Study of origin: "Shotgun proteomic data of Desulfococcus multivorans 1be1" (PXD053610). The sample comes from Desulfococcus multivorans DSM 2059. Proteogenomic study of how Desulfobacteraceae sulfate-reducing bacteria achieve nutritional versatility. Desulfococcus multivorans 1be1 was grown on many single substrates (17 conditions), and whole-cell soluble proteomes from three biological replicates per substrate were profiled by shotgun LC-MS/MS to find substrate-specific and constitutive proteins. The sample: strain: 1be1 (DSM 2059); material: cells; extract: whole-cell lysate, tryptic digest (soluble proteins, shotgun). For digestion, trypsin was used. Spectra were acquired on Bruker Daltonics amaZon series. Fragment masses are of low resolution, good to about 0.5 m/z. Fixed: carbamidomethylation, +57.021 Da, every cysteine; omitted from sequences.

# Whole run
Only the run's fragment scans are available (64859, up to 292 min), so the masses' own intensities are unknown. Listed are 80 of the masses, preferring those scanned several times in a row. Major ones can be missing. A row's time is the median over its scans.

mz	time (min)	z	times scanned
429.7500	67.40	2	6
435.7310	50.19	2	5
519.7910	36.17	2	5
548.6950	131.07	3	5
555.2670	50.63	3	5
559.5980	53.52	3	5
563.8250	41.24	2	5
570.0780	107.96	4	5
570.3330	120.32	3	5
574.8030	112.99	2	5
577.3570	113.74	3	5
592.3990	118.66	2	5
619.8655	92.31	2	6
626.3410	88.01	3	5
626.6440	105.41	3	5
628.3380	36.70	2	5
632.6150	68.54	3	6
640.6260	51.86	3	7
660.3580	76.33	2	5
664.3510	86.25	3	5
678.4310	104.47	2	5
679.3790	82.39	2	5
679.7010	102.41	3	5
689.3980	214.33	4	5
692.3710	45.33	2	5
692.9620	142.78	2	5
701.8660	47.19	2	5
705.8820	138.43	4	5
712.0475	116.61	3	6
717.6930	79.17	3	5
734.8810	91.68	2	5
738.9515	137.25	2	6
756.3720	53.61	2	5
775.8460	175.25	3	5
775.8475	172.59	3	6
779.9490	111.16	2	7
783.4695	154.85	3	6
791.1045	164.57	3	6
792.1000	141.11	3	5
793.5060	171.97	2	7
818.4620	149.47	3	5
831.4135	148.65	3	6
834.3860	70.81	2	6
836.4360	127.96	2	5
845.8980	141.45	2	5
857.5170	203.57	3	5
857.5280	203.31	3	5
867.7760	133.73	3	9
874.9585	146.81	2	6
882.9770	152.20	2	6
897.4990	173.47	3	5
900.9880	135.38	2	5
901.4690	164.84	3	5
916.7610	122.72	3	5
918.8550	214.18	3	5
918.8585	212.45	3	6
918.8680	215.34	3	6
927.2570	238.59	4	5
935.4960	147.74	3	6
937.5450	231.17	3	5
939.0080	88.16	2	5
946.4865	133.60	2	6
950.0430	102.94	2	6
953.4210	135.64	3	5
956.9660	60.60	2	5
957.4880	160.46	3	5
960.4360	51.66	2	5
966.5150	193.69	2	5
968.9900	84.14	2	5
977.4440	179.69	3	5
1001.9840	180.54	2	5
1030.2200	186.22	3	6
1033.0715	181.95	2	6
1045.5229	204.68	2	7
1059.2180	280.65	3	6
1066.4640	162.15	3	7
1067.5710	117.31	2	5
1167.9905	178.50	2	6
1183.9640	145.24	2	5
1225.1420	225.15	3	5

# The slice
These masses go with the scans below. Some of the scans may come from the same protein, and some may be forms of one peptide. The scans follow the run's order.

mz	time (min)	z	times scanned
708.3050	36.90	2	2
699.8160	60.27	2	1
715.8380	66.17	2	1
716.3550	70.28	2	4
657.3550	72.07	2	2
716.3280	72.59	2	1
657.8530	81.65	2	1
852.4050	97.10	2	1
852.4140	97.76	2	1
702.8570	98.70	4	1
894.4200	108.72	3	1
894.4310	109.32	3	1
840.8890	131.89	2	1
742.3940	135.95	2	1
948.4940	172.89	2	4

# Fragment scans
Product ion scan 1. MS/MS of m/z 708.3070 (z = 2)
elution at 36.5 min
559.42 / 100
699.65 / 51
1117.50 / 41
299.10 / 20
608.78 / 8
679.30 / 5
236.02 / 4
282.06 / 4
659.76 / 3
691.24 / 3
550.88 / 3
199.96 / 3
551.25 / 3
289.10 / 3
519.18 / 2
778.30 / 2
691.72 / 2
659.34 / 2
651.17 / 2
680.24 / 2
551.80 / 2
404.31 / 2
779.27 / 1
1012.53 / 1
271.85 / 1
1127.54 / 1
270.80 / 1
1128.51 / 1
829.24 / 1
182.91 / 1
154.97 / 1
Rank 1: QAVPGGQVCDDNR
Probability: 0.99
Identified fragments: 199.96 [b2], 282.06 [b3-NH3], 289.10 [y2], 299.10 [b3], 519.18 [y4], 559.42 [y10++], 608.78 [y11++], 679.30 [y5], 680.24 [y5 isotope], 699.65 [p-H2O++], 778.30 [y6], 779.27 [y6 isotope], 1012.53 [b10], 1117.50 [y10], 1127.54 [b11]

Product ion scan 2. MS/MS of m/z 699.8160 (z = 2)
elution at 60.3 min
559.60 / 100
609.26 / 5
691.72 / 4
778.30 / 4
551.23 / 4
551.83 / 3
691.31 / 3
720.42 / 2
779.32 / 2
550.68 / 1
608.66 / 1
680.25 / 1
Rank 1: (-17.03)-QAVPGGQVCDDNR
Probability: 0.90
Identified fragments: 559.60 [y10++], 720.42 [b8], 778.30 [y6], 779.32 [y6 isotope]

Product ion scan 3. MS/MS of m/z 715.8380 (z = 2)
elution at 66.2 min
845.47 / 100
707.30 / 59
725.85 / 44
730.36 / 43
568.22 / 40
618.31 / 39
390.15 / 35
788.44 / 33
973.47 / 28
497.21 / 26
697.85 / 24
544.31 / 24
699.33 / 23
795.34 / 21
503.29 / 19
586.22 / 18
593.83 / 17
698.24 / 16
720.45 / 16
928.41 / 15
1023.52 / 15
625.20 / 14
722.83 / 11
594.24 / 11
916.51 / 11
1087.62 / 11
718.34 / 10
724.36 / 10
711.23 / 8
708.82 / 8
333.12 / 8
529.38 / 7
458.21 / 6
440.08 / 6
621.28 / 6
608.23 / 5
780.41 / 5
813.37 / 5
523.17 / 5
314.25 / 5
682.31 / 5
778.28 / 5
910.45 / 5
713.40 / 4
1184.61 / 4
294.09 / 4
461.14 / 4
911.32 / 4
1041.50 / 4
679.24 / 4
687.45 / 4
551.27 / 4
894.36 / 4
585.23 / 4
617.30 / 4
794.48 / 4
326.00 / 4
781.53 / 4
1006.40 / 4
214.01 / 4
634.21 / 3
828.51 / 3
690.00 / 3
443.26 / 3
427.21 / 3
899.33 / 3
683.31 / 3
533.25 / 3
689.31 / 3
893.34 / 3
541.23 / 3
Rank 1: EDVNGAGGLDIGGEK
Probability: 0.99
Identified fragments: 333.12 [y3], 390.15 [y4], 458.21 [b4], 497.21 [b5-H2O], 503.29 [y5], 544.31 [y12++], 568.22 [b6-H2O], 586.22 [b6], 593.83 [y13++], 618.31 [y6], 625.20 [b7-H2O], 682.31 [b8-H2O], 707.30 [p-H2O++], 713.40 [y7-H2O], 788.44 [y8], 795.34 [b9-H2O], 813.37 [b9], 828.51 [y9-NH3], 845.47 [y9], 910.45 [b10-H2O], 916.51 [y10], 928.41 [b10], 973.47 [y11], 1023.52 [b11-H2O], 1041.50 [b11], 1087.62 [y12]

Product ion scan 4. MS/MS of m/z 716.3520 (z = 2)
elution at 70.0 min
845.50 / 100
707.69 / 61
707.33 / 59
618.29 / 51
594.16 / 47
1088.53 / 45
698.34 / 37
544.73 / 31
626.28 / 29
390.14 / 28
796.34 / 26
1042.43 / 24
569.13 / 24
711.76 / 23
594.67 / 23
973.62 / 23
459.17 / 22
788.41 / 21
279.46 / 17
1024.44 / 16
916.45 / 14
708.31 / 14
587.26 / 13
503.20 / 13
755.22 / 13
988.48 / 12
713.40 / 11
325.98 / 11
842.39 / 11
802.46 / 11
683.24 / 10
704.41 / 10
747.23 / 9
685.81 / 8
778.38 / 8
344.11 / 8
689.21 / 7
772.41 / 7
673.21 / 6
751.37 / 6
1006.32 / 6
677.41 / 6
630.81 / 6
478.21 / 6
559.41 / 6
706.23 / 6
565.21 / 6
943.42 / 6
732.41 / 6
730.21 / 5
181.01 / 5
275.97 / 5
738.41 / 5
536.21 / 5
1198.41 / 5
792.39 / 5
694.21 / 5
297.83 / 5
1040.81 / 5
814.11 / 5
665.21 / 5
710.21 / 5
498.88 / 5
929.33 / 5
Relative to scan 3, the neutral mass is about 1.03 Da heavier. Shared peaks include that scan's y5, y6, y8, y9, y10, y11, y12++ and y13++.
Rank 1: EDVN(+0.98)GAGGLDIGGEK
Probability: 0.90
Identified fragments: 344.11 [b3], 390.14 [y4], 459.17 [b4], 478.21 [y11-H2O++], 503.20 [y5], 544.73 [y12++], 569.13 [b6-H2O], 587.26 [b6], 594.16 [y13++], 618.29 [y6], 626.28 [b7-H2O], 673.21 [a8], 683.24 [b8-H2O], 707.69 [p-H2O++], 713.40 [y7-H2O], 788.41 [y8], 796.34 [b9-H2O], 845.50 [y9], 916.45 [y10], 929.33 [b10], 973.62 [y11], 1024.44 [b11-H2O], 1042.43 [b11], 1088.53 [y12]

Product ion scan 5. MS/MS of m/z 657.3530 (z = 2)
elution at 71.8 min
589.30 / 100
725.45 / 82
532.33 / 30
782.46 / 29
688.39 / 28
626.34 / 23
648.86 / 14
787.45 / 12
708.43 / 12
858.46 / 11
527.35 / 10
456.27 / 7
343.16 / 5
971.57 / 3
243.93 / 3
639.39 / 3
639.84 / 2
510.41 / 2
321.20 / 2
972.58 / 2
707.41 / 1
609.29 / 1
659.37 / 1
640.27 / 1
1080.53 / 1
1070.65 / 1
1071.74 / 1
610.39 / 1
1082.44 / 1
Rank 1: DQVLAVVGPNSSK
Probability: 0.99
Identified fragments: 243.93 [b2], 321.20 [y3], 343.16 [b3], 456.27 [b4], 510.41 [b5-NH3], 527.35 [b5], 532.33 [y5], 589.30 [y6], 609.29 [b6-NH3], 626.34 [b6], 688.39 [y7], 707.41 [b7-H2O], 708.43 [b7-NH3], 725.45 [b7], 782.46 [b8], 787.45 [y8], 858.46 [y9], 971.57 [y10], 972.58 [y10 isotope]

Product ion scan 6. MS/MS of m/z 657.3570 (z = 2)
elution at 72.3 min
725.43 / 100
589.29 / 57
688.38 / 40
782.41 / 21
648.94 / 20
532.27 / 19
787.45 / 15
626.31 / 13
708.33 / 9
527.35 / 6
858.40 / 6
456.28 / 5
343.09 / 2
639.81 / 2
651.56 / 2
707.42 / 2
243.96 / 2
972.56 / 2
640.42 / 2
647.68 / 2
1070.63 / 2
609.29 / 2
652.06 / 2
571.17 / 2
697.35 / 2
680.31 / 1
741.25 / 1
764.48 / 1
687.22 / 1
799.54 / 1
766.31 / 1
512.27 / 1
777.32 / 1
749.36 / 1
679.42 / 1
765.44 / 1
Same precursor as scan 5 and at about the same time. The peaks in common include scan 5's b6, b7, b8, y5, y6, y7, y8 and y9.
Rank 1: DQVLAVVGPNSSK
Probability: 0.99
Identified fragments: 343.09 [b3], 456.28 [b4], 527.35 [b5], 532.27 [y5], 589.29 [y6], 626.31 [b6], 688.38 [y7], 708.33 [b7-NH3], 725.43 [b7], 782.41 [b8], 787.45 [y8], 858.40 [y9]

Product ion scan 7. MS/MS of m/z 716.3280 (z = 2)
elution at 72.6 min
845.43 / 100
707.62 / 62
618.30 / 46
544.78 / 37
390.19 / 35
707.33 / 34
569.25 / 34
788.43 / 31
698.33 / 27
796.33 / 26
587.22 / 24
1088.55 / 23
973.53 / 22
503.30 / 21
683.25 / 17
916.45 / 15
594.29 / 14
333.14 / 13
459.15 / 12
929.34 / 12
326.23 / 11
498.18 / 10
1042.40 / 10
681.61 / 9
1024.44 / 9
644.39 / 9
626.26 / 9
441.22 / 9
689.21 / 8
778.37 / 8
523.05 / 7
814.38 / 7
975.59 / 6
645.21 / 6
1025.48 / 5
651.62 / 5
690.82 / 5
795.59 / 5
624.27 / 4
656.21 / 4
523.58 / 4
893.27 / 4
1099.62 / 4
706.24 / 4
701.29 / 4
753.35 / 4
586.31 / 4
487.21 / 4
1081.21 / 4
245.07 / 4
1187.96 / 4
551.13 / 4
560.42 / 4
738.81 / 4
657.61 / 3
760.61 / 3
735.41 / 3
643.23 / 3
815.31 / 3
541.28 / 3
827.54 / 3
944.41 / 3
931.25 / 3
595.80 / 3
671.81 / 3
Same precursor as scan 4, but 3 min later. The peaks in common include that scan's y6, y8, y9, y10, y11, y12, y12++ and y13++.
Rank 1: EDVN(+0.98)GAGGLDIGGEK
Probability: 0.99
Identified fragments: 245.07 [b2], 326.23 [b3-H2O], 333.14 [y3], 390.19 [y4], 441.22 [b4-H2O], 459.15 [b4], 487.21 [y11++], 498.18 [b5-H2O], 503.30 [y5], 544.78 [y12++], 569.25 [b6-H2O], 587.22 [b6], 594.29 [y13++], 618.30 [y6], 626.26 [b7-H2O], 644.39 [b7], 683.25 [b8-H2O], 701.29 [b8], 707.62 [p-H2O++], 788.43 [y8], 796.33 [b9-H2O], 814.38 [b9], 815.31 [b9 isotope], 845.43 [y9], 916.45 [y10], 929.34 [b10], 973.53 [y11], 1024.44 [b11-H2O], 1042.40 [b11], 1088.55 [y12], 1099.62 [b12]

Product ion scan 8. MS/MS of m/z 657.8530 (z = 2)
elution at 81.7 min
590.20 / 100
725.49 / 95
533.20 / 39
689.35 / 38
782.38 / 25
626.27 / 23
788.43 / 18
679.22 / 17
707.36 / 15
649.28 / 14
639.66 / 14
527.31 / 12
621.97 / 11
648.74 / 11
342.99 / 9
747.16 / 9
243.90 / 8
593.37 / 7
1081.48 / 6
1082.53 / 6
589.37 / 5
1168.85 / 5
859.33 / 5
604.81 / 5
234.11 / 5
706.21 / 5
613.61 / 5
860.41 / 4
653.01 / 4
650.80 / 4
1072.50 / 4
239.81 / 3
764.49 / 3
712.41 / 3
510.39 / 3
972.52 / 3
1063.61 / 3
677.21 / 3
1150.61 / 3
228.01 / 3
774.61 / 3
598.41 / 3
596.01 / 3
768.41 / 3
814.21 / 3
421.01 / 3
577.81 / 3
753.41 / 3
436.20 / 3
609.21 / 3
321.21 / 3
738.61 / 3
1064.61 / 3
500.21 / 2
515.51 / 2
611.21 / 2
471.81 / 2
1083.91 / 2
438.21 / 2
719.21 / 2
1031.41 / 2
Relative to scan 6, the neutral mass is about 0.99 Da heavier. Shared peaks include that scan's b3, b5, b6, b7 and b8.
Rank 1: DQVLAVVGPN(+0.98)SSK
Probability: 0.98
Identified fragments: 234.11 [y2], 243.90 [b2], 321.21 [y3], 342.99 [b3], 436.20 [y4], 438.21 [b4-H2O], 510.39 [b5-NH3], 527.31 [b5], 533.20 [y5], 590.20 [y6], 609.21 [b6-NH3], 626.27 [b6], 648.74 [p-H2O++], 689.35 [y7], 707.36 [b7-H2O], 725.49 [b7], 764.49 [b8-H2O], 782.38 [b8], 788.43 [y8], 859.33 [y9], 972.52 [y10], 1063.61 [b11-H2O], 1081.48 [b11], 1150.61 [b12-H2O]

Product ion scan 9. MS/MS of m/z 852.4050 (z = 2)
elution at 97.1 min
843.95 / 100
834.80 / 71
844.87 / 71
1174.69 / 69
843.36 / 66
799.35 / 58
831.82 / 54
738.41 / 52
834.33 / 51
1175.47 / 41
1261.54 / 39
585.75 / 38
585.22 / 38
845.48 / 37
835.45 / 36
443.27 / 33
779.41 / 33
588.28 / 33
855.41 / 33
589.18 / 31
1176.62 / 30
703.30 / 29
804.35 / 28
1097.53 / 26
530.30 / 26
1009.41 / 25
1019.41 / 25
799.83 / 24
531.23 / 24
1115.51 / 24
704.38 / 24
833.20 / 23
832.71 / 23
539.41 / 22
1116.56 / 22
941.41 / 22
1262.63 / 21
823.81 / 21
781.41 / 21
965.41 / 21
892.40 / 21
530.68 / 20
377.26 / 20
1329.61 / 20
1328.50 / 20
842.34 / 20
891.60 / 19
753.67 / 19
Rank 1: TPMISPWSTNPDTTR
Probability: 0.99
Identified fragments: 377.26 [y3], 443.27 [b4], 530.30 [b5], 539.41 [y9++], 703.30 [y6], 753.67 [y13++], 804.35 [y7], 843.36 [p-H2O++], 891.60 [y8], 1097.53 [b10-H2O], 1115.51 [b10], 1174.69 [y10], 1261.54 [y11], 1262.63 [y11 isotope]

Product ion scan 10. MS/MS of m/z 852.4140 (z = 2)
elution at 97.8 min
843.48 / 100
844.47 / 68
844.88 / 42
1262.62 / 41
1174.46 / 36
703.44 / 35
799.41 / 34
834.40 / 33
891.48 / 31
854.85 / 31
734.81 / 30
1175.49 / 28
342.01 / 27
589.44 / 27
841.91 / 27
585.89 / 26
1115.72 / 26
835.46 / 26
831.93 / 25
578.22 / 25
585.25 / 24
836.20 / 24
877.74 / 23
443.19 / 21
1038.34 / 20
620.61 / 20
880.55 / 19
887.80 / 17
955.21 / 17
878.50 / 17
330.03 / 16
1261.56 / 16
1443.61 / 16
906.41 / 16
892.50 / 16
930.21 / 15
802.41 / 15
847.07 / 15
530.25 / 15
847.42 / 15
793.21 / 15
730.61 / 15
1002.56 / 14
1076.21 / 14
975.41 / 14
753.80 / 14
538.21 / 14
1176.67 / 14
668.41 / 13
Same precursor as scan 9. Shared peaks include that scan's b4, b5, b10, y6, y8, y10 and y11.
Rank 1: TPMISPWSTNPDTTR
Probability: 0.99
Identified fragments: 330.03 [b3], 443.19 [b4], 530.25 [b5], 589.44 [y5], 703.44 [y6], 843.48 [p-H2O++], 891.48 [y8], 892.50 [y8 isotope], 1115.72 [b10], 1174.46 [y10], 1175.49 [y10 isotope], 1261.56 [y11]

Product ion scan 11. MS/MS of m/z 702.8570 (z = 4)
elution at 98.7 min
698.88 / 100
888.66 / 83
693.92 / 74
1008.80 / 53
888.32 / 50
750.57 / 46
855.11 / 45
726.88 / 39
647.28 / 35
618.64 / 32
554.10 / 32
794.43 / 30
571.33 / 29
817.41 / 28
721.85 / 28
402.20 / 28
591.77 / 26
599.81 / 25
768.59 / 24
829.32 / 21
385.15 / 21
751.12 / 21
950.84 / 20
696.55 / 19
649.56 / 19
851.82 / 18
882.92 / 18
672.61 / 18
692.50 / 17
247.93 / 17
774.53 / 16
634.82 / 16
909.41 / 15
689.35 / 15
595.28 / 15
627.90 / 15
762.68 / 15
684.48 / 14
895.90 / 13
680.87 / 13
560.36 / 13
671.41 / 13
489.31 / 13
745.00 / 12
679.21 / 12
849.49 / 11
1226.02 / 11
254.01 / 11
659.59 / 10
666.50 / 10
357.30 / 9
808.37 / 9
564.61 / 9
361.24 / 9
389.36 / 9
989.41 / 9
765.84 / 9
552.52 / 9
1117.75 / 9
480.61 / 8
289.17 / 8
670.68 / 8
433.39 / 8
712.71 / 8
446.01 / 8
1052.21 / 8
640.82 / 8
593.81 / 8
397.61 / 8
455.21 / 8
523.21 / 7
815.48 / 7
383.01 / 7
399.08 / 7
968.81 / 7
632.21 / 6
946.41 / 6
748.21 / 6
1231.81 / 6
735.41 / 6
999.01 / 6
Rank 1: KNGTGSVVAYESYGDKDQDFSAQLTK
Probability: 0.99
Identified fragments: 361.24 [y3], 397.61 [y7++], 455.21 [y8++], 489.31 [y4], 554.10 [b11++], 560.36 [y5], 640.82 [y11++], 647.28 [y6], 679.21 [b13++], 726.88 [y13++], 750.57 [b21+++], 794.43 [y7], 808.37 [y14++], 829.32 [b16++], 851.82 [y15++], 888.32 [b25+++], 909.41 [y8], 950.84 [b18++], 999.01 [b19-H2O++]

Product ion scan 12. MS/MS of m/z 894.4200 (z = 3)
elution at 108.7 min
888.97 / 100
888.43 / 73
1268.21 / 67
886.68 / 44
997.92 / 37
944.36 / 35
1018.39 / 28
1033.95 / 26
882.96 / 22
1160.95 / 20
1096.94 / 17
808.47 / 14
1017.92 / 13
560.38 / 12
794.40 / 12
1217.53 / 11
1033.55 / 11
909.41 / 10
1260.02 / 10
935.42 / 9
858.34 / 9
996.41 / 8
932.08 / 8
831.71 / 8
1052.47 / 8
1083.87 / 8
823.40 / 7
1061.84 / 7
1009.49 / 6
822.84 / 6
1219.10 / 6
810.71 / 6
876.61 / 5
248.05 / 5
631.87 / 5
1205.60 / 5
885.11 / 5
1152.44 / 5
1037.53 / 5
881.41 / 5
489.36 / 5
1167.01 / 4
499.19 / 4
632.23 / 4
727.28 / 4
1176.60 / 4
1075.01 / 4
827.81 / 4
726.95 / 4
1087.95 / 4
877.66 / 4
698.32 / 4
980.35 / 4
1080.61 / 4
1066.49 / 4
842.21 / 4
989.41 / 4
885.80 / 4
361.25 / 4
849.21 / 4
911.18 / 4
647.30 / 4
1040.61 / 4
Against scan 11, this peptide measures about 127.16 Da lighter. Recurring here: that scan's y3, y4, y5, y6, y7, y8, y13++ and y14++.
Rank 1: N(+0.98)GTGSVVAYESYGDKDQDFSAQLTK
Probability: 0.90
Identified fragments: 248.05 [y2], 361.25 [y3], 489.36 [y4], 499.19 [b6-H2O], 560.38 [y5], 647.30 [y6], 698.32 [y12++], 726.95 [y13++], 794.40 [y7], 808.47 [y14++], 822.84 [b16++], 886.68 [b17++], 888.43 [p-H2O+++], 909.41 [y8], 935.42 [b18-H2O++], 944.36 [b18++], 997.92 [y17++], 1018.39 [b19++], 1033.95 [y18++], 1037.53 [y9], 1066.49 [b11], 1096.94 [b21++], 1160.95 [b22++], 1217.53 [b23++], 1268.21 [b24++]

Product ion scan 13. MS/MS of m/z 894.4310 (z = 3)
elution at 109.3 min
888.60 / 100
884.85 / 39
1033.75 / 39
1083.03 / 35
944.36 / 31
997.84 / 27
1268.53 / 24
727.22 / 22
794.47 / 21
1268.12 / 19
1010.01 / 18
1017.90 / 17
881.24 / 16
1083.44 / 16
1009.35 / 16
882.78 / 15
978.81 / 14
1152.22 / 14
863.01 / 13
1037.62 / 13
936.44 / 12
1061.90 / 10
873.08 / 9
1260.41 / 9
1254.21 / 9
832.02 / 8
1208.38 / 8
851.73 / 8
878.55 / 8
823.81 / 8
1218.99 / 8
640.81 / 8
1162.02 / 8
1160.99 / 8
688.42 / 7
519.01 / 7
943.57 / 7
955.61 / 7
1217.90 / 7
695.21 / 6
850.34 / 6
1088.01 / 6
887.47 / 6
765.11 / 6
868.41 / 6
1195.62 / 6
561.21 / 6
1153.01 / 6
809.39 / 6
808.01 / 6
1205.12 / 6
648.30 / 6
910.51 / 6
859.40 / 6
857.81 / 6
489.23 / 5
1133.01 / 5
The same precursor as scan 12. Recurring here: that scan's b19++, b22++, b24++, y7, y9, y13++, y17++ and y18++.
Rank 1: N(+0.98)GTGSVVAYESYGDKDQDFSAQLTK
Probability: 0.90
Identified fragments: 640.81 [y11++], 727.22 [y13++], 794.47 [y7], 850.34 [b9], 888.60 [p-H2O+++], 944.36 [b18++], 997.84 [y17++], 1017.90 [b19++], 1033.75 [y18++], 1037.62 [y9], 1061.90 [b20++], 1083.03 [y19++], 1152.22 [b22-H2O++], 1160.99 [b22++], 1268.12 [b24++]

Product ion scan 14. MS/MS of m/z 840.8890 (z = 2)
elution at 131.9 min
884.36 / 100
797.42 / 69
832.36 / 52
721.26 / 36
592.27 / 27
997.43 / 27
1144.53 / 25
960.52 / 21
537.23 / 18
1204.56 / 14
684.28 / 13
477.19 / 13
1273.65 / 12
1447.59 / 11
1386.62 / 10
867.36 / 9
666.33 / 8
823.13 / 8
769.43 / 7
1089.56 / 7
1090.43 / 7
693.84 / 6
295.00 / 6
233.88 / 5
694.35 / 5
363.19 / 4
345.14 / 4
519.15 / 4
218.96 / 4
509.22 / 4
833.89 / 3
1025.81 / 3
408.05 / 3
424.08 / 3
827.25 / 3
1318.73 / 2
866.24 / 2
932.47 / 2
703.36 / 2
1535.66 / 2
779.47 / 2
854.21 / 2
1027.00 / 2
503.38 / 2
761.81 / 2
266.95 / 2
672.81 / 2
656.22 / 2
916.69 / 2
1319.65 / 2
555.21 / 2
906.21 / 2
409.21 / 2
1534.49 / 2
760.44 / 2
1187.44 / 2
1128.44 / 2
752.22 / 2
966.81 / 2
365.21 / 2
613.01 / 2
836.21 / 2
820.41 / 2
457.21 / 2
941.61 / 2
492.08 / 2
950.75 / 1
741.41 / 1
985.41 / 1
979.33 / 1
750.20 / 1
Rank 1: YMLEFIYEDNESK
Probability: 0.99
Identified fragments: 295.00 [b2], 345.14 [y3-H2O], 363.19 [y3], 408.05 [b3], 477.19 [y4], 509.22 [a4], 519.15 [b4-H2O], 537.23 [b4], 592.27 [y5], 666.33 [b5-H2O], 684.28 [b5], 693.84 [y11++], 703.36 [y6-H2O], 721.26 [y6], 769.43 [a6], 779.47 [b6-H2O], 797.42 [b6], 832.36 [p-H2O++], 866.24 [y7-H2O], 867.36 [y7-NH3], 884.36 [y7], 932.47 [a7], 960.52 [b7], 997.43 [y8], 1089.56 [b8], 1144.53 [y9], 1204.56 [b9], 1273.65 [y10], 1318.73 [b10], 1319.65 [b10 isotope], 1386.62 [y11], 1447.59 [b11]

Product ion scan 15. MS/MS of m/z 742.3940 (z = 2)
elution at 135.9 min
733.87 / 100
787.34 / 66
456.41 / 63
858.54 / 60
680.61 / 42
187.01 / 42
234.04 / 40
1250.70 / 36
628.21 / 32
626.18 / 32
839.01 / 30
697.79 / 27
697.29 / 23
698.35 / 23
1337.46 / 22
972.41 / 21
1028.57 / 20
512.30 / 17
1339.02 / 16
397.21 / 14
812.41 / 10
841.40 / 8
Rank 1: TAAVLFALANDYSK
Probability: 0.99
Identified fragments: 234.04 [y2], 397.21 [y3], 456.41 [b5], 512.30 [y4], 626.18 [y5], 697.29 [y6], 733.87 [p-H2O++], 787.34 [b8], 841.40 [b9-NH3], 858.54 [b9], 972.41 [b10], 1028.57 [y9], 1250.70 [b12], 1337.46 [b13]

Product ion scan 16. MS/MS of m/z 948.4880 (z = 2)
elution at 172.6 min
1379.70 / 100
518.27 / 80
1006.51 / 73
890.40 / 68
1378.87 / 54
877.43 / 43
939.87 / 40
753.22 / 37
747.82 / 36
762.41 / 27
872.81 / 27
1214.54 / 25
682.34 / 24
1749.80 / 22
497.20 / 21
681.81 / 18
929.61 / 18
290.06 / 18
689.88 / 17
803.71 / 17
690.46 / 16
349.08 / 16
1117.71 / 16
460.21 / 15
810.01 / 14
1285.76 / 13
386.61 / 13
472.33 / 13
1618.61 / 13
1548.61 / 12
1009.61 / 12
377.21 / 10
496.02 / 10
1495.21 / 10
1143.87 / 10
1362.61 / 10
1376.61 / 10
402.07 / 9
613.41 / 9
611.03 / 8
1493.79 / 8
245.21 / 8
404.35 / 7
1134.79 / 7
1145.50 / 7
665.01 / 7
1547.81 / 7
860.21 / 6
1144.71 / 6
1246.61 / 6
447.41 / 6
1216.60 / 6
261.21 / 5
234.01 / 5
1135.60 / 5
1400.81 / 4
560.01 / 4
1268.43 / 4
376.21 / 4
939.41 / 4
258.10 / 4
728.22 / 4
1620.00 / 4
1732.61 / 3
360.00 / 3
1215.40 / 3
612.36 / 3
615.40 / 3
Rank 1: AAFLDPFQGPVAADFAMK
Probability: 0.99
Identified fragments: 261.21 [y2-NH3], 290.06 [b3], 349.08 [y3], 518.27 [b5], 615.40 [b6], 682.34 [y6], 689.88 [y13++], 747.82 [y14++], 753.22 [y7], 762.41 [b7], 877.43 [y16++], 890.40 [b8], 939.87 [p-H2O++], 1006.51 [y10], 1214.54 [b12], 1215.40 [b12 isotope], 1285.76 [b13], 1378.87 [y13], 1400.81 [b14], 1493.79 [y14], 1547.81 [b15], 1618.61 [b16], 1749.80 [b17]

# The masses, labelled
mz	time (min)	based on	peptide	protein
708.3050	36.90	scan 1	QAVPGGQVCDDNR	Extracellular ligand-binding receptor (S7UY30)
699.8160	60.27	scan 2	(-17.03)-QAVPGGQVCDDNR	Extracellular ligand-binding receptor (S7UY30)
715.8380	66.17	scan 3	EDVNGAGGLDIGGEK	Extracellular ligand-binding receptor (S7UY30)
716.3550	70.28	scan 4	EDVN(+0.98)GAGGLDIGGEK	Extracellular ligand-binding receptor (S7UY30)
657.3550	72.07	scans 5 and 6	DQVLAVVGPNSSK	Extracellular ligand-binding receptor (S7UY30)
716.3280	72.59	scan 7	EDVN(+0.98)GAGGLDIGGEK	Extracellular ligand-binding receptor (S7UY30)
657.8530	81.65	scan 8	DQVLAVVGPN(+0.98)SSK	Extracellular ligand-binding receptor (S7UY30)
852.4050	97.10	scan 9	TPMISPWSTNPDTTR	Extracellular ligand-binding receptor (S7UY30)
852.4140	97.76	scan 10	TPMISPWSTNPDTTR	Extracellular ligand-binding receptor (S7UY30)
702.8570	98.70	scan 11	KNGTGSVVAYESYGDKDQDFSAQLTK	Extracellular ligand-binding receptor (S7UY30)
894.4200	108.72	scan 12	N(+0.98)GTGSVVAYESYGDKDQDFSAQLTK	Extracellular ligand-binding receptor (S7UY30)
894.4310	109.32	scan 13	N(+0.98)GTGSVVAYESYGDKDQDFSAQLTK	Extracellular ligand-binding receptor (S7UY30)
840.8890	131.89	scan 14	YMLEFIYEDNESK	Extracellular ligand-binding receptor (S7UY30)
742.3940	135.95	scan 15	TAAVLFALANDYSK	Extracellular ligand-binding receptor (S7UY30)
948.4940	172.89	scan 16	AAFLDPFQGPVAADFAMK	Extracellular ligand-binding receptor (S7UY30)

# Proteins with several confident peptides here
- Scans 1, 2, 3, 4, 5, 6, 7, 8, 9, 10, 11, 12, 13, 14, 15 and 16: 9 peptides of Extracellular ligand-binding receptor (dsmv_2815, S7UY30). These scans cover residues 55-82, 97-137, 145-162, 168-181 and 194-219 of its 388 residues.